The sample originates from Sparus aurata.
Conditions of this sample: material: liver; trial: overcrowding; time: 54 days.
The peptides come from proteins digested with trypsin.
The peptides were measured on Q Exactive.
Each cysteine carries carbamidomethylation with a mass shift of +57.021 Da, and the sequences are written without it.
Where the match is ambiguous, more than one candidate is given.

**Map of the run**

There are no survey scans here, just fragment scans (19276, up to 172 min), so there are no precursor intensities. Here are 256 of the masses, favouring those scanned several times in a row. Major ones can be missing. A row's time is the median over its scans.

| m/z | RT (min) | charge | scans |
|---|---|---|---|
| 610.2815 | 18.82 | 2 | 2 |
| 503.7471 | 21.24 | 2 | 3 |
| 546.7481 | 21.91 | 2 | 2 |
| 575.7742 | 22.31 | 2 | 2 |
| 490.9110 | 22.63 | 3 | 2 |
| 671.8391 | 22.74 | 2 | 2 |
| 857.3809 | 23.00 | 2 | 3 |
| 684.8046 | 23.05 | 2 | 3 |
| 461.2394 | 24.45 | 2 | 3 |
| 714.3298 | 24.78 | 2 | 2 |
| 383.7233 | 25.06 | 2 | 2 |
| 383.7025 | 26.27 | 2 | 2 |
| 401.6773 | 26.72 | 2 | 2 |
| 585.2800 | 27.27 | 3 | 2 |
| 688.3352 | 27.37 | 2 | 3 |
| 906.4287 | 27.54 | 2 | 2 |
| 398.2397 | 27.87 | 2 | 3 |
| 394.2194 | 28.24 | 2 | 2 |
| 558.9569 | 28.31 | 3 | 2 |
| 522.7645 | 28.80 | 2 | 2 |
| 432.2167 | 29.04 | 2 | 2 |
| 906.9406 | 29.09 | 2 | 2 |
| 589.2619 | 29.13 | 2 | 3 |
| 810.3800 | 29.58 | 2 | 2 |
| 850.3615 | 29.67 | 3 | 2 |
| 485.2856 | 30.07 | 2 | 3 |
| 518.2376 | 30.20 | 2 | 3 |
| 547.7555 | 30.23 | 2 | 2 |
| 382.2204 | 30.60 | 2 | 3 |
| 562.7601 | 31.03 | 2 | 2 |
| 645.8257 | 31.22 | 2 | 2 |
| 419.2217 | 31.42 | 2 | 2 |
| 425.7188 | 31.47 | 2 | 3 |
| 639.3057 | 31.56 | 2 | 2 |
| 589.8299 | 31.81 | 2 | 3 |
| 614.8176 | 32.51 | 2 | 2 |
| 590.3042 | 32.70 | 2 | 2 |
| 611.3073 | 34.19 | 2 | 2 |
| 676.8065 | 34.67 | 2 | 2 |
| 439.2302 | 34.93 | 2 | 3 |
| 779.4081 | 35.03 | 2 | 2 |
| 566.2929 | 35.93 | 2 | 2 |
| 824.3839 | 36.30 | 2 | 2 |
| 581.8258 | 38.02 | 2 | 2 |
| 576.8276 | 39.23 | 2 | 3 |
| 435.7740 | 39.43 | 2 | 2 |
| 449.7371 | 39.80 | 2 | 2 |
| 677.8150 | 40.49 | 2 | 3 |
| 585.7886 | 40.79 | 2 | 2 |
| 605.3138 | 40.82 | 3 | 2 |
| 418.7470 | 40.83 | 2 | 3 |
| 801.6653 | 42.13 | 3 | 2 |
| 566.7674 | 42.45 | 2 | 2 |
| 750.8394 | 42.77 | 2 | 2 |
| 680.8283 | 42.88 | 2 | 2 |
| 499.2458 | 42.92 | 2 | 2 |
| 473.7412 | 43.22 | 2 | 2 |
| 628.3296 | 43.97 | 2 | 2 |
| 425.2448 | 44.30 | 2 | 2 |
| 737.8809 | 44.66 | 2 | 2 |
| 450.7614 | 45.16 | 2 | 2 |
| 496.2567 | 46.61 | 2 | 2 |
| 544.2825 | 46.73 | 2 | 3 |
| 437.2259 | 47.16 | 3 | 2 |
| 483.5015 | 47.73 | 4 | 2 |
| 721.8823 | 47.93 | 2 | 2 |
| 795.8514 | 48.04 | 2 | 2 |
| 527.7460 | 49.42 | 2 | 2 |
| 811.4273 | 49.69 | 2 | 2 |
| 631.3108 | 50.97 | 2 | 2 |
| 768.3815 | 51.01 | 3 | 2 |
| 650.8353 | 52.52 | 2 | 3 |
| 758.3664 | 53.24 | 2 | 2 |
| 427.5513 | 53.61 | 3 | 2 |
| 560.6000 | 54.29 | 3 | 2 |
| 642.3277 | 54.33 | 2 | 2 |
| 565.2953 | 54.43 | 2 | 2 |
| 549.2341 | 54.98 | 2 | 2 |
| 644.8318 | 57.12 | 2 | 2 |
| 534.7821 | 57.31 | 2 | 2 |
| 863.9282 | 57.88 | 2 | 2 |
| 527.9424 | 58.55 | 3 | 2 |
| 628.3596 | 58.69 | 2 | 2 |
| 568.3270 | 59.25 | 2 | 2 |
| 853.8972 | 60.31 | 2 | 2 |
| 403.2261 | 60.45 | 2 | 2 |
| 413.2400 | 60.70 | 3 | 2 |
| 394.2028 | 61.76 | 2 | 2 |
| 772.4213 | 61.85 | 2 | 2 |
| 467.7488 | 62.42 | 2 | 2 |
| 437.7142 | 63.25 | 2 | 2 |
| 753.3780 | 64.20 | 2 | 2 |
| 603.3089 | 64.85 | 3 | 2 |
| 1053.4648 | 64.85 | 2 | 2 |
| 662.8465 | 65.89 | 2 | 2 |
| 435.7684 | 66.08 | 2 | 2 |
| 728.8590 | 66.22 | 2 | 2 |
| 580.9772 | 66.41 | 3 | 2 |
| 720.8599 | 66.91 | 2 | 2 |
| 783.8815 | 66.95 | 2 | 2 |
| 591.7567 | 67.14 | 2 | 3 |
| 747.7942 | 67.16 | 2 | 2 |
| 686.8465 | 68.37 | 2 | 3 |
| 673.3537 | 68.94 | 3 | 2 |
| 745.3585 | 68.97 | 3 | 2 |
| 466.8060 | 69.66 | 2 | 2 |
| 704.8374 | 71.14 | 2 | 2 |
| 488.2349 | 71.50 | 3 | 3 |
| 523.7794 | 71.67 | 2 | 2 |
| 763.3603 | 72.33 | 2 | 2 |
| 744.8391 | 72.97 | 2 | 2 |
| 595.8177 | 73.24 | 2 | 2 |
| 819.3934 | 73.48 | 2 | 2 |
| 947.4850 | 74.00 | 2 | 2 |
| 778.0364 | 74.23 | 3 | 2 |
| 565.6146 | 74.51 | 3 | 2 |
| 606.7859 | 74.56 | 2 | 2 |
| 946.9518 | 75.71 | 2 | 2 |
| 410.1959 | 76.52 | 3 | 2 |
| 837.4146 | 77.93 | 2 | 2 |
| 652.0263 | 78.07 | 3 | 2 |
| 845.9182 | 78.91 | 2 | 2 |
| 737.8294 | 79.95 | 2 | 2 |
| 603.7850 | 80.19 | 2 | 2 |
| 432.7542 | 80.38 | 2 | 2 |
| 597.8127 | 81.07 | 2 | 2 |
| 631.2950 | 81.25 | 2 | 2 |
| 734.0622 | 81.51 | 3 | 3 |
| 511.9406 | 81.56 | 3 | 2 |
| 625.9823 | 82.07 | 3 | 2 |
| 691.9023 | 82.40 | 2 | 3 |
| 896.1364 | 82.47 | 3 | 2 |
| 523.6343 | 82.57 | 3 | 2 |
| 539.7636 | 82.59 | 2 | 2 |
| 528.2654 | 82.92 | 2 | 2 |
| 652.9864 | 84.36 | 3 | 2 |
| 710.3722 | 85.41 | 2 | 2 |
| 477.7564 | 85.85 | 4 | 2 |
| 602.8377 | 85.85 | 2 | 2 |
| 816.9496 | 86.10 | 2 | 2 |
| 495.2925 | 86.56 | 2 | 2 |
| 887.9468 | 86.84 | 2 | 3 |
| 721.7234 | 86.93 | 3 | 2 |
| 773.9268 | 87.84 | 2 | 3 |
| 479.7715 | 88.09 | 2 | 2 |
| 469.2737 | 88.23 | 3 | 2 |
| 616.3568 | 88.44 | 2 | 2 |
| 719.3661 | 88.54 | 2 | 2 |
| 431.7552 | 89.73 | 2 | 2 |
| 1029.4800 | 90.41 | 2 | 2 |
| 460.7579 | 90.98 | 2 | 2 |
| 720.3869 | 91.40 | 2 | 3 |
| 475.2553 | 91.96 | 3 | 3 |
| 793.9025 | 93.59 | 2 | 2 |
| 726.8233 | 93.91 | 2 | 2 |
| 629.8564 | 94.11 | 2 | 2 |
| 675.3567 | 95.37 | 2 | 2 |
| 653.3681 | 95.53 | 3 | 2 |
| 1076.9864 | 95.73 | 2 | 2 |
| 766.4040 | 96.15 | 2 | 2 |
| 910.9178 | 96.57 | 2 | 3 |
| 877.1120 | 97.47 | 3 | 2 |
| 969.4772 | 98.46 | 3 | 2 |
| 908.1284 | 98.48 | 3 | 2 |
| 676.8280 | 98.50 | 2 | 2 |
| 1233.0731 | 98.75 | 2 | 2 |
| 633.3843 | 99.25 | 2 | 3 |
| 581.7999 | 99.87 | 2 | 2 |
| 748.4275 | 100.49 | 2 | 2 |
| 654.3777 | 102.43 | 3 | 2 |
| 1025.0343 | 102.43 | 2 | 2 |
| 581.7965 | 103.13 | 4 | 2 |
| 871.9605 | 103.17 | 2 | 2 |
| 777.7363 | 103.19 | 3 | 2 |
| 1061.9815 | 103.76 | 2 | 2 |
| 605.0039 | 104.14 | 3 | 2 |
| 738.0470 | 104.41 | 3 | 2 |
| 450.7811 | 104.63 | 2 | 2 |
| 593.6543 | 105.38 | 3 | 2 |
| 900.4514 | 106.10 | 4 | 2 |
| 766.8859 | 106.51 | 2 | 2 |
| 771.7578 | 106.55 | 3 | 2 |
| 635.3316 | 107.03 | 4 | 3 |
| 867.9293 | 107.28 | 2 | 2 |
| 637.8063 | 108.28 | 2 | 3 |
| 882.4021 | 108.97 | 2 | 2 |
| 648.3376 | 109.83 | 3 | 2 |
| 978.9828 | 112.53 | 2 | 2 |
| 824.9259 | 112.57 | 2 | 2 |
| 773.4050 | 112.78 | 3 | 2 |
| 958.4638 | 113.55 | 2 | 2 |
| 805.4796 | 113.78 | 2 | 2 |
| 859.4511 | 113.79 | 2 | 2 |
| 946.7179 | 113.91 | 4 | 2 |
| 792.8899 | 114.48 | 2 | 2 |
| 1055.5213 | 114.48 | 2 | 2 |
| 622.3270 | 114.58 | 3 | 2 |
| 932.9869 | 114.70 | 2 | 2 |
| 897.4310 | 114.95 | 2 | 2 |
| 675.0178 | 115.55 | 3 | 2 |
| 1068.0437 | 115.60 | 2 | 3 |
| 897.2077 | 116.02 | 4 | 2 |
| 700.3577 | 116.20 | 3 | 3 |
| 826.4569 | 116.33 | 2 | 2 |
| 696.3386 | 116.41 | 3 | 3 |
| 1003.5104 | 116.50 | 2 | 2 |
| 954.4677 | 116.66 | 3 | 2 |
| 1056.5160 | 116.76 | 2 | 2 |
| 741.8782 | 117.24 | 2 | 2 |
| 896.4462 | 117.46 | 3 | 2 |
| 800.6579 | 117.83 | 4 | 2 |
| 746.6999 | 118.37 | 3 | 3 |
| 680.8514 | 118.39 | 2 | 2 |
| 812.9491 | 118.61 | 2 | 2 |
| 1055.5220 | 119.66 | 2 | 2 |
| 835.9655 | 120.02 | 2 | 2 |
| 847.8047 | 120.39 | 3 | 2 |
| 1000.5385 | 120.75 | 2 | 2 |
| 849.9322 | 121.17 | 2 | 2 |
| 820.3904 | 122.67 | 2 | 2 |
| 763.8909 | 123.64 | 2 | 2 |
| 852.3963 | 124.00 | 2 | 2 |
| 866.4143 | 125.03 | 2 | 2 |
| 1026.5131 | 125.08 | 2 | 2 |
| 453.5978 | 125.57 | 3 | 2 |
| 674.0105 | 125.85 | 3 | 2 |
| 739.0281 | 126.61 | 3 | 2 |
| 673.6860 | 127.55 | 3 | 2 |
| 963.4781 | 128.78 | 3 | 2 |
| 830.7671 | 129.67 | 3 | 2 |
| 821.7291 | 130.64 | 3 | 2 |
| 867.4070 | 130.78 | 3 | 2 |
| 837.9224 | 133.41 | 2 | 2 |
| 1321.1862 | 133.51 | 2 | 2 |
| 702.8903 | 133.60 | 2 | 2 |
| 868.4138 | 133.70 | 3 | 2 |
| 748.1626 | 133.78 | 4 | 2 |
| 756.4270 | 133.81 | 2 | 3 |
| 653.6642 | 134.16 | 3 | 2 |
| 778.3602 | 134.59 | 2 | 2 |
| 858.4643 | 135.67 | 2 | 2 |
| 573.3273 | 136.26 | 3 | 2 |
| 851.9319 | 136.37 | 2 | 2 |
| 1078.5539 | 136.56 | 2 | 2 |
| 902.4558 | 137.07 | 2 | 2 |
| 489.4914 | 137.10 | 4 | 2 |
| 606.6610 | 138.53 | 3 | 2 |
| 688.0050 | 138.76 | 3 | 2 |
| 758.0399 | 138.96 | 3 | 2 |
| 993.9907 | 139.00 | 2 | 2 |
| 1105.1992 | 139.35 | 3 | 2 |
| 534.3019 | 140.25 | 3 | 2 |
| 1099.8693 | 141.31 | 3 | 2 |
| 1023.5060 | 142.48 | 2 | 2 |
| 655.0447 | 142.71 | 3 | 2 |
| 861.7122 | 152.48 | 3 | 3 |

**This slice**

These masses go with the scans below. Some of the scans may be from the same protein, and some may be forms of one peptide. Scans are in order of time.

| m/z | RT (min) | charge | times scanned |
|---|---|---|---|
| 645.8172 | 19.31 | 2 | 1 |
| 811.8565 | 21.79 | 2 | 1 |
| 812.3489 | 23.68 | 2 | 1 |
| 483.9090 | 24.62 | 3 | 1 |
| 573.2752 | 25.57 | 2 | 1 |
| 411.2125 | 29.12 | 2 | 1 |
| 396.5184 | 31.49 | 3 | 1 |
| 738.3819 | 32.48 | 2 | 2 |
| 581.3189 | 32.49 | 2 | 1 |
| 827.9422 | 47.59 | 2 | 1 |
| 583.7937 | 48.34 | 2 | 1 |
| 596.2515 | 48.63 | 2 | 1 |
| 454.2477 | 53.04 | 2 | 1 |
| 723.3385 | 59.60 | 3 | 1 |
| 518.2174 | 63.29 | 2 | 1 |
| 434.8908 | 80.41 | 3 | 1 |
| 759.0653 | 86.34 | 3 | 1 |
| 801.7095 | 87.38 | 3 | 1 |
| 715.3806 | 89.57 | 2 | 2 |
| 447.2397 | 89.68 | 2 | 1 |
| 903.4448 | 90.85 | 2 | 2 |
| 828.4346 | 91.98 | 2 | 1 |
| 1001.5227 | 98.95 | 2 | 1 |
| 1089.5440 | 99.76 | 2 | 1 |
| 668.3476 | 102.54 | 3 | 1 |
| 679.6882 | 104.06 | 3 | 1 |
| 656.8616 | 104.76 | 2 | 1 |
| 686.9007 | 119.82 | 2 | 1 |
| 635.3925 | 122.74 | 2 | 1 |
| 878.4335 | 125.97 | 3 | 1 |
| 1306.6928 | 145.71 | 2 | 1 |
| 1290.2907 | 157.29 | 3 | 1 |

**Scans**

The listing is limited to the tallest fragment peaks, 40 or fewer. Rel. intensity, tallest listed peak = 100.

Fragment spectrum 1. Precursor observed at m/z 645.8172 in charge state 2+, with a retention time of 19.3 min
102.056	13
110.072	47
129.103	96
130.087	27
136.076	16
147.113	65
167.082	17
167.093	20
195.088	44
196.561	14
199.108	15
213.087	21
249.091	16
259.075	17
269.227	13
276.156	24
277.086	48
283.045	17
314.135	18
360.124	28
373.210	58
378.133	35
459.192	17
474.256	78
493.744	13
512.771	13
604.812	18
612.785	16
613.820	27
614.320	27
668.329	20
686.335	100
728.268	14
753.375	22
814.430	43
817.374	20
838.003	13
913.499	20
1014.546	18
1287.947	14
Candidates:
* M[Oxidation]ETVKPDTPEK 99%
Source protein: Eukaryotic translation initiation factor 5 (EIF5, A0A671WIA6)
Annotation:
102.056	13	imm E
110.072	47	none
129.103	96	y1-H2O
130.087	27	y1-NH3
136.076	16	none
147.113	65	y1
167.082	17	none
167.093	20	none
195.088	44	none
196.561	14	none
199.108	15	int(TP)
213.087	21	b2-CH4SO
249.091	16	a2
259.075	17	b2-H2O
269.227	13	none
276.156	24	y2
277.086	48	b2
283.045	17	none
314.135	18	b3-CH4SO
360.124	28	b3-H2O
373.210	58	y3
378.133	35	b3
459.192	17	b4-H2O
474.256	78	y4
493.744	13	none
512.771	13	none
604.812	18	none
612.785	16	none
613.820	27	parent-CH4SO++
614.320	27	parent-CH4SO++ 13C
668.329	20	y6-H2O
686.335	100	y6
728.268	14	none
753.375	22	b7-CH4SO
814.430	43	y7
817.374	20	b7
838.003	13	none
913.499	20	y8
1014.546	18	y9
1287.947	14	none

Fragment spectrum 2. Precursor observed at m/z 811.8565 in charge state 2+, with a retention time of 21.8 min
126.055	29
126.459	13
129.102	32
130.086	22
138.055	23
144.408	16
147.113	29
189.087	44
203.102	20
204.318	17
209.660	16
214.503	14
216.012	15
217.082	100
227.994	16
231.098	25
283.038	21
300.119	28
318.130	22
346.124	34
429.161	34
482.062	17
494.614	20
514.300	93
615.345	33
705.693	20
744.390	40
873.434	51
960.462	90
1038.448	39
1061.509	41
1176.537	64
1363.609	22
Candidates:
* SETEDTSEETPNGVK 99%
Source protein: Myelin expression factor 2 (MYEF2, A0A671XXY5)
Annotation:
126.055	29	none
126.459	13	none
129.102	32	y1-H2O
130.086	22	y1-NH3
138.055	23	none
144.408	16	none
147.113	29	y1
189.087	44	a2
203.102	20	int(ET-CO)
204.318	17	none
209.660	16	none
214.503	14	none
216.012	15	none
217.082	100	b2
227.994	16	none
231.098	25	int(ET)
283.038	21	none
300.119	28	b3-H2O
318.130	22	b3
346.124	34	int(TED)
429.161	34	b4-H2O
482.062	17	none
494.614	20	none
514.300	93	y5
615.345	33	y6
705.693	20	none
744.390	40	y7
873.434	51	y8
960.462	90	y9
1038.448	39	none
1061.509	41	y10
1176.537	64	y11
1363.609	22	none

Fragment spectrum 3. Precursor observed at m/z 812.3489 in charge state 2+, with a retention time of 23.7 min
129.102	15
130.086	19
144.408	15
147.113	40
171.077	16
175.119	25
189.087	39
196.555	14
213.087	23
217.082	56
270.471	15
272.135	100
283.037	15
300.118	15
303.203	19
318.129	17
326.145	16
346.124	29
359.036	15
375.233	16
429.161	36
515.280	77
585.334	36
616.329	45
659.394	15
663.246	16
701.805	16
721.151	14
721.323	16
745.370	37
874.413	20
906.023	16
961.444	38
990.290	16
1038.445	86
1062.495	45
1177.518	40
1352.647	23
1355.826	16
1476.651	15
Compared with scan 2, this peptide measures about 0.98 Da heavier. The peaks in common include that scan's b2, b3 and y1. Shifted by that mass: that scan's y5 to 515.280, y6 to 616.329, y7 to 745.370, y8 to 874.413, y9 to 961.444.
Candidates:
* SETEDTSEETPN[Deamidated]GVK 98%
Source protein: Myelin expression factor 2 (MYEF2, A0A671XXY5)
Annotation:
129.102	15	y1-H2O
130.086	19	y1-NH3
144.408	15	none
147.113	40	y1
171.077	16	none
175.119	25	none
189.087	39	a2
196.555	14	none
213.087	23	int(PN[Deamidated])
217.082	56	b2
270.471	15	none
272.135	100	none
283.037	15	none
300.118	15	b3-H2O
303.203	19	y3
318.129	17	b3
326.145	16	none
346.124	29	int(TED)
359.036	15	none
375.233	16	none
429.161	36	b4-H2O
515.280	77	y5
585.334	36	none
616.329	45	y6
659.394	15	none
663.246	16	b6
701.805	16	none
721.151	14	none
721.323	16	none
745.370	37	y7
874.413	20	y8
906.023	16	none
961.444	38	y9
990.290	16	none
1038.445	86	none
1062.495	45	y10
1177.518	40	y11
1352.647	23	none
1355.826	16	none
1476.651	15	none

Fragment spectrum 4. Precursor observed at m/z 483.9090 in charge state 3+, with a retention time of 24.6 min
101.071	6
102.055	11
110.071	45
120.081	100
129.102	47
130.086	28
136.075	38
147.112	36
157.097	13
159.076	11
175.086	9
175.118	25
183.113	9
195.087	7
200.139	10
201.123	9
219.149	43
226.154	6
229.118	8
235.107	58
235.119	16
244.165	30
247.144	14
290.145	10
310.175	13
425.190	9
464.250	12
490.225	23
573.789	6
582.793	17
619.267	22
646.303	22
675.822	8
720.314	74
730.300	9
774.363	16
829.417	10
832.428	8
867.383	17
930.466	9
Candidates:
* VGEPHTHLDGYPK 99%
Source protein: Hemopexin (hpxa, A0A671W147)
Annotation:
101.071	6	none
102.055	11	imm E
110.071	45	imm H
120.081	100	none
129.102	47	a2
130.086	28	y1-NH3
136.075	38	imm Y
147.112	36	y1
157.097	13	b2
159.076	11	none
175.086	9	none
175.118	25	none
183.113	9	none
195.087	7	none
200.139	10	none
201.123	9	none
219.149	43	none
226.154	6	y2-H2O
229.118	8	none
235.107	58	none
235.119	16	none
244.165	30	y2
247.144	14	none
290.145	10	y5++
310.175	13	none
425.190	9	none
464.250	12	y4
490.225	23	none
573.789	6	y10-H2O++
582.793	17	y10++
619.267	22	none
646.303	22	none
675.822	8	y12++
720.314	74	none
730.300	9	none
774.363	16	none
829.417	10	y7
832.428	8	none
867.383	17	none
930.466	9	y8

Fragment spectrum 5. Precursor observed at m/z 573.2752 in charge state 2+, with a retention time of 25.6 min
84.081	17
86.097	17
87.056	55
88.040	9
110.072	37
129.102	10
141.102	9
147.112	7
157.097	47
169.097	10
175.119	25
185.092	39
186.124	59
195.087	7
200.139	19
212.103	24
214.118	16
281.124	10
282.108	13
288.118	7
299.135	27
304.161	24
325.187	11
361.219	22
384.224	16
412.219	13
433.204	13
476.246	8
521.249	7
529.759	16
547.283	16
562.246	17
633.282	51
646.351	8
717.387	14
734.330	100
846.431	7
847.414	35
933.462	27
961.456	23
Candidates:
* SPNLTAEEER 99%
Source protein: Urocanate hydratase (UROC1, A0A671VXR9)
Annotation:
84.081	17	none
86.097	17	imm L/I
87.056	55	imm N
88.040	9	none
110.072	37	none
129.102	10	none
141.102	9	none
147.112	7	none
157.097	47	a2
169.097	10	none
175.119	25	y1
185.092	39	b2
186.124	59	none
195.087	7	none
200.139	19	none
212.103	24	int(PN)
214.118	16	none
281.124	10	b3-H2O
282.108	13	b3-NH3
288.118	7	none
299.135	27	b3
304.161	24	y2
325.187	11	int(PNL)
361.219	22	none
384.224	16	a4
412.219	13	b4
433.204	13	y3
476.246	8	none
521.249	7	y9-NH3++
529.759	16	y9++
547.283	16	none
562.246	17	y4
633.282	51	y5
646.351	8	none
717.387	14	none
734.330	100	y6
846.431	7	none
847.414	35	y7
933.462	27	none
961.456	23	y8

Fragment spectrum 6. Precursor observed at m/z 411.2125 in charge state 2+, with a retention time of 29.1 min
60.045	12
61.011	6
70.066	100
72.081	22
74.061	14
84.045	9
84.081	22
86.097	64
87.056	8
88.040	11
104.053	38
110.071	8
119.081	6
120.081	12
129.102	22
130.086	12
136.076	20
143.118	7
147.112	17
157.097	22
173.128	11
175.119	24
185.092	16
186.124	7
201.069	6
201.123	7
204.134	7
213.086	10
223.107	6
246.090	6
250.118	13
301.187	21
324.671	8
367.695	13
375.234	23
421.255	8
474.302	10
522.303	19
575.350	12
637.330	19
Candidates:
* SPDTFVR 85%
* something else 15%
Source protein: Electron transfer flavoprotein subunit alpha, mitochondrial (ETFA, A0A671XRW6)
Annotation:
60.045	12	a1
61.011	6	none
70.066	100	imm P
72.081	22	imm V
74.061	14	imm T
84.045	9	none
84.081	22	none
86.097	64	none
87.056	8	none
88.040	11	imm D
104.053	38	none
110.071	8	none
119.081	6	none
120.081	12	imm F
129.102	22	none
130.086	12	none
136.076	20	none
143.118	7	none
147.112	17	none
157.097	22	a2
173.128	11	none
175.119	24	y1
185.092	16	b2
186.124	7	none
201.069	6	none
201.123	7	none
204.134	7	none
213.086	10	none
223.107	6	none
246.090	6	none
250.118	13	none
301.187	21	none
324.671	8	none
367.695	13	y6++
375.234	23	none
421.255	8	y3
474.302	10	none
522.303	19	y4
575.350	12	none
637.330	19	y5

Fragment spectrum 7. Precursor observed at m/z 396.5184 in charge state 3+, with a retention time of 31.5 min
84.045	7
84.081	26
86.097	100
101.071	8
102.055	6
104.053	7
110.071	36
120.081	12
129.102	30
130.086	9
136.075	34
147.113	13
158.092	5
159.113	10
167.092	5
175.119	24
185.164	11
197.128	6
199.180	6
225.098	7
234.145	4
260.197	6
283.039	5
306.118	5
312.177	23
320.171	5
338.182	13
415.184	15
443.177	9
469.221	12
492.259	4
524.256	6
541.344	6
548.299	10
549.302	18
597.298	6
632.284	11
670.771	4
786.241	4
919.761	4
Candidates:
* [Gln->pyro-Glu]-QHGHIYMYR 99%
Source protein: Urocanate hydratase (UROC1, A0A671VXR9)
Annotation:
84.045	7	a1
84.081	26	none
86.097	100	imm L/I
101.071	8	imm Q
102.055	6	none
104.053	7	imm M
110.071	36	imm H
120.081	12	none
129.102	30	none
130.086	9	none
136.075	34	imm Y
147.113	13	none
158.092	5	y1-NH3
159.113	10	none
167.092	5	none
175.119	24	y1
185.164	11	none
197.128	6	none
199.180	6	none
225.098	7	none
234.145	4	none
260.197	6	none
283.039	5	none
306.118	5	b3
312.177	23	none
320.171	5	y2-H2O
338.182	13	y2
415.184	15	a4
443.177	9	b4
469.221	12	y3
492.259	4	none
524.256	6	none
541.344	6	none
548.299	10	none
549.302	18	none
597.298	6	none
632.284	11	y4
670.771	4	none
786.241	4	none
919.761	4	none

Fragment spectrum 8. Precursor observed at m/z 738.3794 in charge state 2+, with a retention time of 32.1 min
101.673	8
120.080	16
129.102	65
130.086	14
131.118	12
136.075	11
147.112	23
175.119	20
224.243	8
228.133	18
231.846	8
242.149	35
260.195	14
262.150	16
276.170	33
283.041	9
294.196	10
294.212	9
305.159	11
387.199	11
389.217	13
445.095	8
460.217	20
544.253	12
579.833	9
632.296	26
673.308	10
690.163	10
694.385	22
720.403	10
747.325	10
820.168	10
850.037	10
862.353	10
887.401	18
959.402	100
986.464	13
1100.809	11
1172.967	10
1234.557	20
Candidates: no reliable match

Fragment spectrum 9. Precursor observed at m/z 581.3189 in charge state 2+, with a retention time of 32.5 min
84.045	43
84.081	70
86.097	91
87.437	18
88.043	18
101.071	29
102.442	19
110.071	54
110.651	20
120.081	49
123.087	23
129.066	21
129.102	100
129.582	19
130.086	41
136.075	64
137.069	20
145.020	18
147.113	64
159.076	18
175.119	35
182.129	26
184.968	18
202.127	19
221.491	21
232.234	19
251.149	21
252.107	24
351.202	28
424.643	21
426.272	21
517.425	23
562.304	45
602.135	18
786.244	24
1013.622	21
Candidates: unidentified

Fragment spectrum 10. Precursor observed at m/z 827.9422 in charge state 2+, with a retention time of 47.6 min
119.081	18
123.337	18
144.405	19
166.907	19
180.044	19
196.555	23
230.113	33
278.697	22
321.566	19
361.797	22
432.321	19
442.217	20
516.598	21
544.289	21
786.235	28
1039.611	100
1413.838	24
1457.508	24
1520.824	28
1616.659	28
Candidates:
* TQSNGQPVAVAQVEVK 60%
* something else 40%
Source protein: Protein LYRIC (A0A671TYT4), if the peptide is right
Annotation:
119.081	18	none
123.337	18	none
144.405	19	none
166.907	19	none
180.044	19	none
196.555	23	none
230.113	33	b2
278.697	22	none
321.566	19	none
361.797	22	none
432.321	19	none
442.217	20	none
516.598	21	none
544.289	21	none
786.235	28	none
1039.611	100	y10
1413.838	24	none
1457.508	24	none
1520.824	28	none
1616.659	28	none

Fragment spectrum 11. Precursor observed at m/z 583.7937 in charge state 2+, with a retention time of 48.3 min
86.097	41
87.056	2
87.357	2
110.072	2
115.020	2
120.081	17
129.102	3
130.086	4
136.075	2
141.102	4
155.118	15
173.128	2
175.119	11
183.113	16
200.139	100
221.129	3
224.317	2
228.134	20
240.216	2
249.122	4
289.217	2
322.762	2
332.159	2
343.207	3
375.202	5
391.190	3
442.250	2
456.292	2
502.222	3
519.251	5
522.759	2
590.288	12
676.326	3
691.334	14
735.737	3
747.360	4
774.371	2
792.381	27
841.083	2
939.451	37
Candidates:
* NIFTTAQSER 99%
Source protein: Sulfotransferase (LOC115575714, A0A671Z0U9)
Annotation:
86.097	41	imm L/I
87.056	2	a1
87.357	2	none
110.072	2	none
115.020	2	none
120.081	17	imm F
129.102	3	none
130.086	4	none
136.075	2	none
141.102	4	none
155.118	15	none
173.128	2	none
175.119	11	y1
183.113	16	none
200.139	100	a2
221.129	3	int(FT-CO)
224.317	2	none
228.134	20	b2
240.216	2	none
249.122	4	int(FT)
289.217	2	none
322.762	2	none
332.159	2	none
343.207	3	none
375.202	5	b3
391.190	3	y3
442.250	2	none
456.292	2	none
502.222	3	y4-NH3
519.251	5	y4
522.759	2	none
590.288	12	y5
676.326	3	none
691.334	14	y6
735.737	3	none
747.360	4	none
774.371	2	y7-H2O
792.381	27	y7
841.083	2	none
939.451	37	y8

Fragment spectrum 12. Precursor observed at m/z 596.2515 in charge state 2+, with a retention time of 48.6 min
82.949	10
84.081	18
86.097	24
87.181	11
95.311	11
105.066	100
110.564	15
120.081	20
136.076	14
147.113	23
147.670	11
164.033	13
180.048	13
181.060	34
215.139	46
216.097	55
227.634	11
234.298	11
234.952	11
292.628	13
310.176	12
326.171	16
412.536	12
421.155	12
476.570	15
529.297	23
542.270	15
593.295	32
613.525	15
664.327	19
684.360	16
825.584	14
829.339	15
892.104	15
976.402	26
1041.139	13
Candidates:
* SQFGDDMTYK 99%
Source protein: UDP-glucuronosyltransferase (UGT1A1, A0A671XNX3)
Annotation:
82.949	10	none
84.081	18	imm K-NH3
86.097	24	none
87.181	11	none
95.311	11	none
105.066	100	none
110.564	15	none
120.081	20	imm F
136.076	14	imm Y
147.113	23	y1
147.670	11	none
164.033	13	none
180.048	13	none
181.060	34	none
215.139	46	none
216.097	55	b2
227.634	11	none
234.298	11	none
234.952	11	none
292.628	13	none
310.176	12	y2
326.171	16	none
412.536	12	none
421.155	12	none
476.570	15	none
529.297	23	none
542.270	15	y4
593.295	32	none
613.525	15	none
664.327	19	none
684.360	16	none
825.584	14	none
829.339	15	y7
892.104	15	none
976.402	26	y8
1041.139	13	none

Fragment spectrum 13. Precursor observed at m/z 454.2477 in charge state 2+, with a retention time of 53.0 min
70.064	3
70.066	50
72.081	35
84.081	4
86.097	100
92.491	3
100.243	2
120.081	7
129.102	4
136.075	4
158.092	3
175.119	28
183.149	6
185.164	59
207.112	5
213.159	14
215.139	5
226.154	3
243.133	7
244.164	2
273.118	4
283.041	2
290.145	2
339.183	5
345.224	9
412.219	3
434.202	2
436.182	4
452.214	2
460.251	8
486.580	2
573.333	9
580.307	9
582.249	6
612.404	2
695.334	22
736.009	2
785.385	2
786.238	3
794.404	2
Candidates:
* LVLEYDR 95%
Source protein: Urocanate hydratase (UROC1, A0A671VXR9)
Annotation:
70.064	3	none
70.066	50	none
72.081	35	imm V
84.081	4	none
86.097	100	imm L/I
92.491	3	none
100.243	2	none
120.081	7	none
129.102	4	none
136.075	4	imm Y
158.092	3	y1-NH3
175.119	28	y1
183.149	6	none
185.164	59	a2
207.112	5	none
213.159	14	b2
215.139	5	int(LE-CO)
226.154	3	none
243.133	7	int(LE)
244.164	2	none
273.118	4	y2-NH3
283.041	2	none
290.145	2	y2
339.183	5	none
345.224	9	none
412.219	3	none
434.202	2	none
436.182	4	y3-NH3
452.214	2	none
460.251	8	none
486.580	2	none
573.333	9	none
580.307	9	none
582.249	6	y4
612.404	2	none
695.334	22	y5
736.009	2	none
785.385	2	none
786.238	3	none
794.404	2	y6
Apparently also in the isolation window: KPEGPAPIIDAVR (3+, m/z 454.93): b2 = 226.154, y3 = 345.224, b4 = 412.219, y4 = 460.251, y5 = 573.333, b6 = 580.307

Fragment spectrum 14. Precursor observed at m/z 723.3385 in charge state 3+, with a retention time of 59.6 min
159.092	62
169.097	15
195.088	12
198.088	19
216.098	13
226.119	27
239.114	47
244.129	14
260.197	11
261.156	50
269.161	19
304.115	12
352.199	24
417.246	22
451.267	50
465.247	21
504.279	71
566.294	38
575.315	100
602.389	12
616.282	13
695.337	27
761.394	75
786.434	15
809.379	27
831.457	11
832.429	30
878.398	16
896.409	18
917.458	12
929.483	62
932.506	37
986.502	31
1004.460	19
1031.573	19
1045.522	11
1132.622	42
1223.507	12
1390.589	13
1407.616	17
Candidates:
* HTIVDENSNGN[Deamidated]GPAWASGVNK 55%
* HTIVDENSN[Deamidated]GNGPAWASGVNK 40%
Source protein: Serotransferrin (Tf, F2YLA1)
Annotation for the first candidate:
159.092	62	imm W
169.097	15	int(PA)
195.088	12	none
198.088	19	int(ASG-H2O)
216.098	13	int(ASG)
226.119	27	int(GPA)
239.114	47	b2
244.129	14	y2-NH3
260.197	11	none
261.156	50	y2
269.161	19	none
304.115	12	none
352.199	24	b3
417.246	22	y4
451.267	50	b4
465.247	21	y9++
504.279	71	y5
566.294	38	b5
575.315	100	y6
602.389	12	none
616.282	13	none
695.337	27	b6
761.394	75	y7
786.434	15	none
809.379	27	b7
831.457	11	none
832.429	30	y8
878.398	16	b8-H2O
896.409	18	b8
917.458	12	none
929.483	62	y9
932.506	37	none
986.502	31	y10
1004.460	19	none
1031.573	19	none
1045.522	11	none
1132.622	42	none
1223.507	12	none
1390.589	13	b14-NH3
1407.616	17	b14

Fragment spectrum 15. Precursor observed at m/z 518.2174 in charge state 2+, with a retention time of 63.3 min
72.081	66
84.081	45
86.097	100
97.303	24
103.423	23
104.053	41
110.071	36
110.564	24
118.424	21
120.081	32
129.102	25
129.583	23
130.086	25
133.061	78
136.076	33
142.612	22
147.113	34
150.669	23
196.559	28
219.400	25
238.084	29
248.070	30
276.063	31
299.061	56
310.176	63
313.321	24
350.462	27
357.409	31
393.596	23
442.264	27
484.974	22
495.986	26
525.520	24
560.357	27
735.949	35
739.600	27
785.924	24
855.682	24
Candidates:
* DCMTAFYK 90%
Source protein: Saxitoxin and tetrodotoxin-binding protein 1-like (LOC115577674, A0A671UWA6)
Annotation:
72.081	66	none
84.081	45	imm K-NH3
86.097	100	none
97.303	24	none
103.423	23	none
104.053	41	imm M
110.071	36	none
110.564	24	none
118.424	21	none
120.081	32	imm F
129.102	25	y1-H2O
129.583	23	none
130.086	25	y1-NH3
133.061	78	none
136.076	33	imm Y
142.612	22	none
147.113	34	y1
150.669	23	none
196.559	28	none
219.400	25	none
238.084	29	none
248.070	30	a2
276.063	31	b2
299.061	56	none
310.176	63	y2
313.321	24	none
350.462	27	none
357.409	31	none
393.596	23	none
442.264	27	none
484.974	22	none
495.986	26	none
525.520	24	none
560.357	27	none
735.949	35	none
739.600	27	none
785.924	24	none
855.682	24	none

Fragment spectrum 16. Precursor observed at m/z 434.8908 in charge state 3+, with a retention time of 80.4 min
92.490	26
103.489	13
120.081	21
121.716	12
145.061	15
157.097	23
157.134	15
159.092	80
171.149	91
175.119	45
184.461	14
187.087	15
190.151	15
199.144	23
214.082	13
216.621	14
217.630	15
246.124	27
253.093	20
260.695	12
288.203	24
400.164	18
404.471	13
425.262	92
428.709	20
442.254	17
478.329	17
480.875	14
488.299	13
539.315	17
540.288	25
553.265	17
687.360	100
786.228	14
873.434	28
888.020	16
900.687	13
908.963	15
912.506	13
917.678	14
Candidates:
* VVGSSWFDHIR 99%
Source protein: Sulfotransferase (LOC115575714, A0A671Z0U9)
Annotation:
92.490	26	none
103.489	13	none
120.081	21	imm F
121.716	12	none
145.061	15	int(GS)
157.097	23	int(VG)
157.134	15	none
159.092	80	imm W
171.149	91	a2
175.119	45	y1
184.461	14	none
187.087	15	none
190.151	15	none
199.144	23	b2
214.082	13	none
216.621	14	none
217.630	15	none
246.124	27	none
253.093	20	int(DH)
260.695	12	none
288.203	24	y2
400.164	18	int(FDH)
404.471	13	none
425.262	92	y3
428.709	20	y6-NH3++
442.254	17	none
478.329	17	none
480.875	14	none
488.299	13	none
539.315	17	none
540.288	25	y4
553.265	17	none
687.360	100	y5
786.228	14	none
873.434	28	y6
888.020	16	none
900.687	13	none
908.963	15	none
912.506	13	none
917.678	14	none

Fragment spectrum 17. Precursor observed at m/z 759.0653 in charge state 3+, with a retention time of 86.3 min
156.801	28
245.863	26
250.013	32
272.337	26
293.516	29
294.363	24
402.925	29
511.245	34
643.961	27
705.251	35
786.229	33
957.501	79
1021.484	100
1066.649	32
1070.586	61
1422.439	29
Candidates:
* IISREVSDGIIAPGYDEEALK 60%
* something else 40%
Source protein: Bifunctional purine biosynthesis protein ATIC (ATIC, A0A671WYC6), if the peptide is right
Annotation:
156.801	28	none
245.863	26	none
250.013	32	none
272.337	26	none
293.516	29	none
294.363	24	none
402.925	29	none
511.245	34	y9++
643.961	27	none
705.251	35	none
786.229	33	none
957.501	79	b9
1021.484	100	y9
1066.649	32	none
1070.586	61	b10
1422.439	29	none

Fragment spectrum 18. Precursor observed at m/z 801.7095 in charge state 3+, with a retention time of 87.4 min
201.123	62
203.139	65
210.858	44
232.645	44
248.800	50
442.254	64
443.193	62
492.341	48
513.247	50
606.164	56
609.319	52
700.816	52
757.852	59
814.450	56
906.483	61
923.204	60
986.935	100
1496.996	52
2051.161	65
Candidates:
* METVKPDTPEKEEDDIDIDAI 60%
* something else 40%
Source protein: Eukaryotic translation initiation factor 5 (EIF5, A0A671WIA6), if the peptide is right
Annotation:
201.123	62	none
203.139	65	y2
210.858	44	none
232.645	44	none
248.800	50	none
442.254	64	none
443.193	62	b4-H2O
492.341	48	none
513.247	50	none
606.164	56	none
609.319	52	none
700.816	52	none
757.852	59	b13++
814.450	56	none
906.483	61	none
923.204	60	none
986.935	100	b17++
1496.996	52	none
2051.161	65	none

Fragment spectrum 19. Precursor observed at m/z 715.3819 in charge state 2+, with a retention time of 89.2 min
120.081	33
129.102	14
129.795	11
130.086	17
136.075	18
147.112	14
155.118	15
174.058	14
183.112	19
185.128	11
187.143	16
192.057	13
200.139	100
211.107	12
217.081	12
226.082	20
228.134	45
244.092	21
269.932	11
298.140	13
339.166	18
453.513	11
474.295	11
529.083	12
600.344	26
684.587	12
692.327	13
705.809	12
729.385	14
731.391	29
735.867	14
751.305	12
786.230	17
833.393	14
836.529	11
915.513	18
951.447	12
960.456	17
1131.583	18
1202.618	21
Candidates:
* NLSEAAIEQVVEK 90%
Source protein: Sulfotransferase (LOC115575714, A0A671Z0U9)
Annotation:
120.081	33	none
129.102	14	y1-H2O
129.795	11	none
130.086	17	y1-NH3
136.075	18	none
147.112	14	y1
155.118	15	none
174.058	14	none
183.112	19	none
185.128	11	none
187.143	16	none
192.057	13	none
200.139	100	a2
211.107	12	b2-NH3
217.081	12	none
226.082	20	none
228.134	45	b2
244.092	21	none
269.932	11	none
298.140	13	b3-NH3
339.166	18	none
453.513	11	none
474.295	11	y4
529.083	12	none
600.344	26	none
684.587	12	none
692.327	13	none
705.809	12	none
729.385	14	none
731.391	29	y6
735.867	14	none
751.305	12	none
786.230	17	none
833.393	14	none
836.529	11	none
915.513	18	y8
951.447	12	none
960.456	17	none
1131.583	18	none
1202.618	21	y11

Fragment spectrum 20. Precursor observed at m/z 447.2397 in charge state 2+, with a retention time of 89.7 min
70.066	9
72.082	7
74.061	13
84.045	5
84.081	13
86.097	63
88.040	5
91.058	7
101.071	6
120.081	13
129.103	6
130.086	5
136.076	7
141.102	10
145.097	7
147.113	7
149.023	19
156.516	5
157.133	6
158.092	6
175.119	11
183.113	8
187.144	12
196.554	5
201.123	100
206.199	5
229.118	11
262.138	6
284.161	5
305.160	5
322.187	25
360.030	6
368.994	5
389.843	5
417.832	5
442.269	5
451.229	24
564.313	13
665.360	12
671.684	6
Candidates:
* DLTLEFR 90%
Source protein: Sulfotransferase (LOC115584909, A0A671VKS3)
Annotation:
70.066	9	none
72.082	7	none
74.061	13	imm T
84.045	5	imm E-H2O
84.081	13	none
86.097	63	imm L/I
88.040	5	a1
91.058	7	none
101.071	6	none
120.081	13	imm F
129.103	6	none
130.086	5	none
136.076	7	none
141.102	10	none
145.097	7	none
147.113	7	none
149.023	19	none
156.516	5	none
157.133	6	none
158.092	6	y1-NH3
175.119	11	y1
183.113	8	none
187.144	12	none
196.554	5	none
201.123	100	a2
206.199	5	none
229.118	11	b2
262.138	6	none
284.161	5	none
305.160	5	y2-NH3
322.187	25	y2
360.030	6	none
368.994	5	none
389.843	5	none
417.832	5	none
442.269	5	none
451.229	24	y3
564.313	13	y4
665.360	12	y5
671.684	6	none

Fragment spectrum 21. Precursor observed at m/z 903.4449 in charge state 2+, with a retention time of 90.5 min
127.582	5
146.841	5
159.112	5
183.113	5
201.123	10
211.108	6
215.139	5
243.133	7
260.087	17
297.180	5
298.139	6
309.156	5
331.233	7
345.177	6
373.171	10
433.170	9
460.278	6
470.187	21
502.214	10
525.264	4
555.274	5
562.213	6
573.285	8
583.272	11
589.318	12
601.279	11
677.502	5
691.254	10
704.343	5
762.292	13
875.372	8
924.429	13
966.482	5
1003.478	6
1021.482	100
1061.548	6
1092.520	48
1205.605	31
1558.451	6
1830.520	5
Candidates:
* EVSDGIIAPGYDEEALK 99%
Source protein: Bifunctional purine biosynthesis protein ATIC (ATIC, A0A671WYC6)
Annotation:
127.582	5	none
146.841	5	none
159.112	5	none
183.113	5	none
201.123	10	a2
211.108	6	b2-H2O
215.139	5	none
243.133	7	none
260.087	17	int(SDG)
297.180	5	none
298.139	6	b3-H2O
309.156	5	none
331.233	7	y3
345.177	6	none
373.171	10	int(SDGI)
433.170	9	int(PGYD)
460.278	6	y4
470.187	21	b5-H2O
502.214	10	none
525.264	4	none
555.274	5	none
562.213	6	int(PGYDE)
573.285	8	a6
583.272	11	b6-H2O
589.318	12	y5
601.279	11	b6
677.502	5	none
691.254	10	int(PGYDEE)
704.343	5	y6
762.292	13	none
875.372	8	none
924.429	13	y8
966.482	5	none
1003.478	6	y9-H2O
1021.482	100	y9
1061.548	6	none
1092.520	48	y10
1205.605	31	y11
1558.451	6	none
1830.520	5	none

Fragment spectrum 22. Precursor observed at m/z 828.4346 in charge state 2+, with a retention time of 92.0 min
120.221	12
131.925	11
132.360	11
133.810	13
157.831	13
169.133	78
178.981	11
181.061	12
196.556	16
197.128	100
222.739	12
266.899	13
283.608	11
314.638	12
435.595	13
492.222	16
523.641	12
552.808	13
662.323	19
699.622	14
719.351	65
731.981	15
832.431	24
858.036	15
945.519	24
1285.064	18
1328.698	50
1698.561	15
Candidates:
* PVMPNTALIGGINCAK 90%
Source protein: UDP-glucuronosyltransferase (UGT1A1, A0A671XNX3)
Annotation:
120.221	12	none
131.925	11	none
132.360	11	none
133.810	13	none
157.831	13	none
169.133	78	a2
178.981	11	none
181.061	12	none
196.556	16	none
197.128	100	b2
222.739	12	none
266.899	13	none
283.608	11	none
314.638	12	none
435.595	13	none
492.222	16	y4
523.641	12	none
552.808	13	none
662.323	19	y6
699.622	14	none
719.351	65	y7
731.981	15	none
832.431	24	y8
858.036	15	none
945.519	24	y9
1285.064	18	none
1328.698	50	y13
1698.561	15	none

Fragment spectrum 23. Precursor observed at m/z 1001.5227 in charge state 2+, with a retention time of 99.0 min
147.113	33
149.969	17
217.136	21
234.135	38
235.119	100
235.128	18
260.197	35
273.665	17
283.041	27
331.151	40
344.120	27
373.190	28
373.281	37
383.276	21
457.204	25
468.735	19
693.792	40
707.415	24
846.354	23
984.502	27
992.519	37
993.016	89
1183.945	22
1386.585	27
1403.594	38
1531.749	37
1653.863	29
Candidates:
* HPNYNGYTINNDILLIK 90%
Source protein: chymotrypsin (CTRB2, A0A671VC77)
Annotation:
147.113	33	y1
149.969	17	none
217.136	21	none
234.135	38	none
235.119	100	b2
235.128	18	none
260.197	35	y2
273.665	17	none
283.041	27	none
331.151	40	b3-H2O
344.120	27	int(NND)
373.190	28	none
373.281	37	y3
383.276	21	none
457.204	25	int(INND)
468.735	19	none
693.792	40	b12-NH3++
707.415	24	none
846.354	23	b7
984.502	27	none
992.519	37	parent-H2O++
993.016	89	parent-NH3++
1183.945	22	none
1386.585	27	none
1403.594	38	b12
1531.749	37	none
1653.863	29	none

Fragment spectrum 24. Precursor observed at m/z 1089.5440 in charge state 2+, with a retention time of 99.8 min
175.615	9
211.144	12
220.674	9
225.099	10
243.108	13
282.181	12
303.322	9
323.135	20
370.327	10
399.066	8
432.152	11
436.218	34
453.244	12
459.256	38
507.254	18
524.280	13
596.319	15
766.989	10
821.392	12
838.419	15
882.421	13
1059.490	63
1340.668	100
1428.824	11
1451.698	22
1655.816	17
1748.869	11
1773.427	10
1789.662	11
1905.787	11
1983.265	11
Candidates:
* QNPLAWQPALPETSGEPSQK 90%
Source protein: Signal peptidase complex subunit 1 (SPCS1, A0A671W143)
Annotation:
175.615	9	none
211.144	12	int(PL)
220.674	9	none
225.099	10	b2-H2O
243.108	13	b2
282.181	12	int(PLA)
303.322	9	none
323.135	20	b3-NH3
370.327	10	none
399.066	8	none
432.152	11	none
436.218	34	b4-NH3
453.244	12	b4
459.256	38	y4
507.254	18	b5-NH3
524.280	13	b5
596.319	15	int(PLAWQ)
766.989	10	none
821.392	12	b7-NH3
838.419	15	b7
882.421	13	none
1059.490	63	y10
1340.668	100	y13
1428.824	11	none
1451.698	22	y14-NH3
1655.816	17	none
1748.869	11	none
1773.427	10	none
1789.662	11	none
1905.787	11	none
1983.265	11	none

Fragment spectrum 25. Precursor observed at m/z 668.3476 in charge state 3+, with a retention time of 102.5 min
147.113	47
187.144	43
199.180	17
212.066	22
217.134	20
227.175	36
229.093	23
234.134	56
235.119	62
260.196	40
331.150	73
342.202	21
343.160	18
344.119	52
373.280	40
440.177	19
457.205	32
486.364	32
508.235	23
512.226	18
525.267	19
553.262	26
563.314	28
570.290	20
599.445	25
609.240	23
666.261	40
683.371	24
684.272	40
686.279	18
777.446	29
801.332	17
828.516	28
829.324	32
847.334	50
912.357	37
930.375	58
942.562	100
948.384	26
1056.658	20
Relative to scan 23, this peptide measures about 0.99 Da heavier. The peaks in common include that scan's b2, y1, y2 and y3. Moved by the same mass: scan 23's b7 to 847.334.
Candidates:
* HPNYN[Deamidated]GYTINNDILLIK 98%
Source protein: chymotrypsin (CTRB2, A0A671VC77)
Annotation:
147.113	47	y1
187.144	43	y3++
199.180	17	int(IL-CO)
212.066	22	none
217.134	20	none
227.175	36	int(IL)
229.093	23	int(NN)
234.134	56	none
235.119	62	b2
260.196	40	y2
331.150	73	b3-H2O
342.202	21	int(DIL)
343.160	18	int(NDI)
344.119	52	int(NND)
373.280	40	y3
440.177	19	none
457.205	32	int(INND)
486.364	32	y4
508.235	23	none
512.226	18	b4
525.267	19	none
553.262	26	none
563.314	28	none
570.290	20	none
599.445	25	y5
609.240	23	b5-H2O
666.261	40	b6-H2O
683.371	24	none
684.272	40	b6
686.279	18	none
777.446	29	none
801.332	17	none
828.516	28	y7
829.324	32	b7-H2O
847.334	50	b7
912.357	37	none
930.375	58	b8-H2O
942.562	100	y8
948.384	26	b8
1056.658	20	none

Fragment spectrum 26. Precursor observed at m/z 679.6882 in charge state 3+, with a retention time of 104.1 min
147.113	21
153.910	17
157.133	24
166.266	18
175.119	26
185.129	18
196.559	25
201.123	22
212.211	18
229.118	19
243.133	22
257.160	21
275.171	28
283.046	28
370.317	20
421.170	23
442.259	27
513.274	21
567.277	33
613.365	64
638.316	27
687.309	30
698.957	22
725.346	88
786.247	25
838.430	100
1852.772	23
Candidates:
* LASTGGTLEVNGVLSAYEQK 90%
Source protein: Saxitoxin and tetrodotoxin-binding protein 1-like (LOC115577674, A0A671UWA6)
Annotation:
147.113	21	y1
153.910	17	none
157.133	24	a2
166.266	18	none
175.119	26	none
185.129	18	b2
196.559	25	none
201.123	22	int(LS)
212.211	18	none
229.118	19	int(EV)
243.133	22	int(LE)
257.160	21	y2-H2O
275.171	28	y2
283.046	28	none
370.317	20	none
421.170	23	int(YEQ)
442.259	27	none
513.274	21	none
567.277	33	y4
613.365	64	none
638.316	27	y5
687.309	30	none
698.957	22	none
725.346	88	y6
786.247	25	none
838.430	100	y7
1852.772	23	none

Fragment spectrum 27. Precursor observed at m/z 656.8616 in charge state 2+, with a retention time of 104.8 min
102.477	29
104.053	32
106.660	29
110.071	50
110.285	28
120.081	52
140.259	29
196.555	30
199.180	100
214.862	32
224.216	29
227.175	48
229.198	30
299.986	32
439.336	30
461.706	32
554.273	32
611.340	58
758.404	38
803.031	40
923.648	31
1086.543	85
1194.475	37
Candidates:
* LLGEAAFWLHR 90%
Source protein: UDP-glucuronosyltransferase (UGT1A1, A0A671XNX3)
Annotation:
102.477	29	none
104.053	32	none
106.660	29	none
110.071	50	imm H
110.285	28	none
120.081	52	imm F
140.259	29	none
196.555	30	none
199.180	100	a2
214.862	32	none
224.216	29	none
227.175	48	b2
229.198	30	none
299.986	32	none
439.336	30	none
461.706	32	none
554.273	32	none
611.340	58	y4
758.404	38	y5
803.031	40	none
923.648	31	none
1086.543	85	y9
1194.475	37	none

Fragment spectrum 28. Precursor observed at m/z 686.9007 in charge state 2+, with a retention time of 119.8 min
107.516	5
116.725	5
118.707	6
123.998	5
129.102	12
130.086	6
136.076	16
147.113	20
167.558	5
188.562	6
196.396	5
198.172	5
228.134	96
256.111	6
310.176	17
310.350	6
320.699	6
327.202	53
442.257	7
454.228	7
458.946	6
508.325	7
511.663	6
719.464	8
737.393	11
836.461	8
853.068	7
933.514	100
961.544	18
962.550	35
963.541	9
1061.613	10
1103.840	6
Candidates:
* LNVLPVSFSQLR 90%
Source protein: Leucine-rich repeat-containing protein 59 (lrrc59, A0A671X8Q0)
Annotation:
107.516	5	none
116.725	5	none
118.707	6	none
123.998	5	none
129.102	12	none
130.086	6	none
136.076	16	none
147.113	20	none
167.558	5	none
188.562	6	none
196.396	5	none
198.172	5	none
228.134	96	b2
256.111	6	none
310.176	17	b3-NH3
310.350	6	none
320.699	6	none
327.202	53	b3
442.257	7	none
454.228	7	none
458.946	6	none
508.325	7	none
511.663	6	none
719.464	8	none
737.393	11	y6
836.461	8	y7
853.068	7	none
933.514	100	y8
961.544	18	none
962.550	35	none
963.541	9	none
1061.613	10	none
1103.840	6	none

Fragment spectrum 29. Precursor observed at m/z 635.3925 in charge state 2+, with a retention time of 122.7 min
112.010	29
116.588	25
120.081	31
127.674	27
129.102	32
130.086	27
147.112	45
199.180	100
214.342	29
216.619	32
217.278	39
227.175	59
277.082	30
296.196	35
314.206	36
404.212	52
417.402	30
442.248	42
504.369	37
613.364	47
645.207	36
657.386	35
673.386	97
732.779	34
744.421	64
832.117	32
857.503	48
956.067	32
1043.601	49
Candidates:
* LLSVLAGLVQEK 99%
Source protein: Triokinase/FMN cyclase (TKFC, A0A671VJH6)
Annotation:
112.010	29	none
116.588	25	none
120.081	31	none
127.674	27	none
129.102	32	y1-H2O
130.086	27	y1-NH3
147.112	45	y1
199.180	100	a2
214.342	29	none
216.619	32	none
217.278	39	none
227.175	59	b2
277.082	30	none
296.196	35	b3-H2O
314.206	36	b3
404.212	52	y3
417.402	30	none
442.248	42	none
504.369	37	none
613.364	47	none
645.207	36	none
657.386	35	none
673.386	97	y6
732.779	34	none
744.421	64	y7
832.117	32	none
857.503	48	y8
956.067	32	none
1043.601	49	y10

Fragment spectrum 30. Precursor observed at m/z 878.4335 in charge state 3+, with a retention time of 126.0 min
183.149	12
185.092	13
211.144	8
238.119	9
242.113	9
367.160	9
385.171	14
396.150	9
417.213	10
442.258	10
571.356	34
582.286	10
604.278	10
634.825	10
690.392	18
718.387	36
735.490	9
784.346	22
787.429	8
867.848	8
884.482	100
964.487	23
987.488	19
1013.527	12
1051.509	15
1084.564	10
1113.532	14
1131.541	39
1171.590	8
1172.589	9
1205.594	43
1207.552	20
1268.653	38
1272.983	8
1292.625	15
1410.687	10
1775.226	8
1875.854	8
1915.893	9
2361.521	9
Candidates:
* RVDFSLPGDGSPLSPGSPSWANYVK 90%
Source protein: Galactokinase (galk1, A0A671VEI1)
Annotation:
183.149	12	none
185.092	13	none
211.144	8	none
238.119	9	none
242.113	9	int(GSP)
367.160	9	none
385.171	14	none
396.150	9	none
417.213	10	none
442.258	10	none
571.356	34	none
582.286	10	none
604.278	10	none
634.825	10	none
690.392	18	a6
718.387	36	b6
735.490	9	none
784.346	22	none
787.429	8	none
867.848	8	none
884.482	100	none
964.487	23	y8
987.488	19	b9
1013.527	12	none
1051.509	15	y9
1084.564	10	none
1113.532	14	b11-H2O
1131.541	39	b11
1171.590	8	none
1172.589	9	none
1205.594	43	y11
1207.552	20	none
1268.653	38	none
1272.983	8	none
1292.625	15	y12
1410.687	10	b14-H2O
1775.226	8	none
1875.854	8	none
1915.893	9	none
2361.521	9	none

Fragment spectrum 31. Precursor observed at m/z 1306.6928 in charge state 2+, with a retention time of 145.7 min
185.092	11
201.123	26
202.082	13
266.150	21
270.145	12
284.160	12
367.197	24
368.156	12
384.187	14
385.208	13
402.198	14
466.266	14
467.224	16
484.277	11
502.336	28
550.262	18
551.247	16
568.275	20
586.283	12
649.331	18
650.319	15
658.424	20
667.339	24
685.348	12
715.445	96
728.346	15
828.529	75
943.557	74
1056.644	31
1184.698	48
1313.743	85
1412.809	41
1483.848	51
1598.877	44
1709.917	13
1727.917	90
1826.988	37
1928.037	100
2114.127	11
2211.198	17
Candidates:
* TVSNPSVTVEDAVEQIDIGGVTLLR 99%
Source protein: Bifunctional purine biosynthesis protein ATIC (ATIC, A0A671WYC6)
Annotation:
185.092	11	int(PS)
201.123	26	b2
202.082	13	int(SN)
266.150	21	int(PSV-H2O)
270.145	12	b3-H2O
284.160	12	int(PSV)
367.197	24	none
368.156	12	none
384.187	14	b4-H2O
385.208	13	int(PSVT)
402.198	14	b4
466.266	14	none
467.224	16	none
484.277	11	int(PSVTV)
502.336	28	y4
550.262	18	none
551.247	16	none
568.275	20	b6-H2O
586.283	12	b6
649.331	18	none
650.319	15	none
658.424	20	y6
667.339	24	b7-H2O
685.348	12	b7
715.445	96	y7
728.346	15	none
828.529	75	y8
943.557	74	y9
1056.644	31	y10
1184.698	48	y11
1313.743	85	y12
1412.809	41	y13
1483.848	51	y14
1598.877	44	y15
1709.917	13	y16-H2O
1727.917	90	y16
1826.988	37	y17
1928.037	100	y18
2114.127	11	y20
2211.198	17	y21

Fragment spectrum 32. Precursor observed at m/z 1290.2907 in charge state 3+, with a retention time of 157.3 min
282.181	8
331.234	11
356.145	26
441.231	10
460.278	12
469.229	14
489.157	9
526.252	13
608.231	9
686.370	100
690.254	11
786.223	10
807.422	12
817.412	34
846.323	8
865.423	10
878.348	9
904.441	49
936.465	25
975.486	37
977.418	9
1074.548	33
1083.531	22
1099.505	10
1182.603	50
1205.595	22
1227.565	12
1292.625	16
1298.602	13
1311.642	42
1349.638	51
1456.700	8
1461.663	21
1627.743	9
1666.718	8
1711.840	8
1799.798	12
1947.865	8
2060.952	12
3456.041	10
Candidates:
* APLPADLEEFVEGSGDDGFIVFTLGSMVASMPEEIAK 99%
Source protein: UDP-glucuronosyltransferase (UGT1A1, A0A671XNX3)
Annotation:
282.181	8	b3
331.234	11	y3
356.145	26	int(PEE)
441.231	10	none
460.278	12	y4
469.229	14	int(PEEI)
489.157	9	none
526.252	13	int(PADLE)
608.231	9	none
686.370	100	y6
690.254	11	none
786.223	10	none
807.422	12	b8
817.412	34	y7
846.323	8	none
865.423	10	none
878.348	9	none
904.441	49	y8
936.465	25	b9
975.486	37	y9
977.418	9	none
1074.548	33	y10
1083.531	22	b10
1099.505	10	none
1182.603	50	b11
1205.595	22	y11
1227.565	12	none
1292.625	16	y12
1298.602	13	none
1311.642	42	b12
1349.638	51	y13
1456.700	8	none
1461.663	21	none
1627.743	9	b16
1666.718	8	none
1711.840	8	none
1799.798	12	b18
1947.865	8	none
2060.952	12	none
3456.041	10	none

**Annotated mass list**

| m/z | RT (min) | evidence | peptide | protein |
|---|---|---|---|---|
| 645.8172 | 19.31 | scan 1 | M[Oxidation]ETVKPDTPEK | EIF5 |
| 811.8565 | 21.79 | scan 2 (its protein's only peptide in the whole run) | SETEDTSEETPNGVK | MYEF2 (rests on one peptide) |
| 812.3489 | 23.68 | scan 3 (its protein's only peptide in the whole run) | SETEDTSEETPN[Deamidated]GVK | MYEF2 (rests on one peptide) |
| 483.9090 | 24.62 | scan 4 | VGEPHTHLDGYPK | hpxa |
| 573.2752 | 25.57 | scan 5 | SPNLTAEEER | UROC1 |
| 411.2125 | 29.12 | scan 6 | SPDTFVR | ETFA |
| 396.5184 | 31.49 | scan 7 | [Gln->pyro-Glu]-QHGHIYMYR | UROC1 |
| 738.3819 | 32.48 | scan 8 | not assigned | - |
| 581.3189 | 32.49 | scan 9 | not assigned | - |
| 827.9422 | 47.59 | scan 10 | TQSNGQPVAVAQVEVK (uncertain) | Protein LYRIC (A0A671TYT4), if the peptide is right |
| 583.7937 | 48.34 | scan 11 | NIFTTAQSER | Sulfotransferase (A0A671Z0U9) |
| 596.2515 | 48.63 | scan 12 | SQFGDDMTYK | UGT1A1 |
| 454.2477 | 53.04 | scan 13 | LVLEYDR | UROC1 |
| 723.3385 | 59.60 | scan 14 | HTIVDENSNGN[Deamidated]GPAWASGVNK (site uncertain) | Serotransferrin (F2YLA1) |
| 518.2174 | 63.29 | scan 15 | DCMTAFYK | Saxitoxin and tetrodotoxin-binding protein 1-like (A0A671UWA6) |
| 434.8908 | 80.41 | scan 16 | VVGSSWFDHIR | Sulfotransferase (A0A671Z0U9) |
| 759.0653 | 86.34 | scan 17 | IISREVSDGIIAPGYDEEALK (uncertain) | ATIC, if the peptide is right |
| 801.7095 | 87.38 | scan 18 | METVKPDTPEKEEDDIDIDAI (uncertain) | EIF5, if the peptide is right |
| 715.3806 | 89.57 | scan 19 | NLSEAAIEQVVEK | Sulfotransferase (A0A671Z0U9) |
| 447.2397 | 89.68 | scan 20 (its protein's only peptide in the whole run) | DLTLEFR | Sulfotransferase (A0A671VKS3) (rests on one peptide) |
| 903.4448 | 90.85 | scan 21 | EVSDGIIAPGYDEEALK | ATIC |
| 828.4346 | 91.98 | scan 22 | PVMPNTALIGGINCAK | UGT1A1 |
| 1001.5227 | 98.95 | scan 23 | HPNYNGYTINNDILLIK | CTRB2 |
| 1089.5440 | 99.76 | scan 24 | QNPLAWQPALPETSGEPSQK | SPCS1 |
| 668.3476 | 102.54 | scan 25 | HPNYN[Deamidated]GYTINNDILLIK | CTRB2 |
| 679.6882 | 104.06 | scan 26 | LASTGGTLEVNGVLSAYEQK | Saxitoxin and tetrodotoxin-binding protein 1-like (A0A671UWA6) |
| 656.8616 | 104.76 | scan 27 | LLGEAAFWLHR | UGT1A1 |
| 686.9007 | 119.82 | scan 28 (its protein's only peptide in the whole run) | LNVLPVSFSQLR | lrrc59 (rests on one peptide) |
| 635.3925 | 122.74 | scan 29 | LLSVLAGLVQEK | TKFC |
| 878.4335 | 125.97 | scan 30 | RVDFSLPGDGSPLSPGSPSWANYVK | galk1 |
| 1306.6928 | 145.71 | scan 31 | TVSNPSVTVEDAVEQIDIGGVTLLR | ATIC |
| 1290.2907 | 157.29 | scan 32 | APLPADLEEFVEGSGDDGFIVFTLGSMVASMPEEIAK | UGT1A1 |

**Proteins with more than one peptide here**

- Scans 5, 7 and 13: 3 peptides of Urocanate hydratase (UROC1, A0A671VXR9). These scans cover residues 33-42, 70-78 and 341-347 of its 691 residues.
- Scans 11, 16 and 19: 3 peptides of Sulfotransferase (LOC115575714, A0A671Z0U9). These scans cover residues 175-185, 222-234 and 271-280 of its 299 residues.
- Scans 12, 22, 27 and 32: 4 peptides of UDP-glucuronosyltransferase (UGT1A1, A0A671XNX3). These scans cover residues 235-244, 246-256, 266-281 and 283-319 of its 528 residues.
- Scans 15 and 26: 2 peptides of Saxitoxin and tetrodotoxin-binding protein 1-like (LOC115577674, A0A671UWA6). These scans cover residues 109-128 and 139-146 of its 226 residues.
- Scans 21 and 31: 2 peptides of Bifunctional purine biosynthesis protein ATIC (ATIC, A0A671WYC6). These scans cover residues 109-133 and 336-352 of its 591 residues. Scan 17 may belong here too.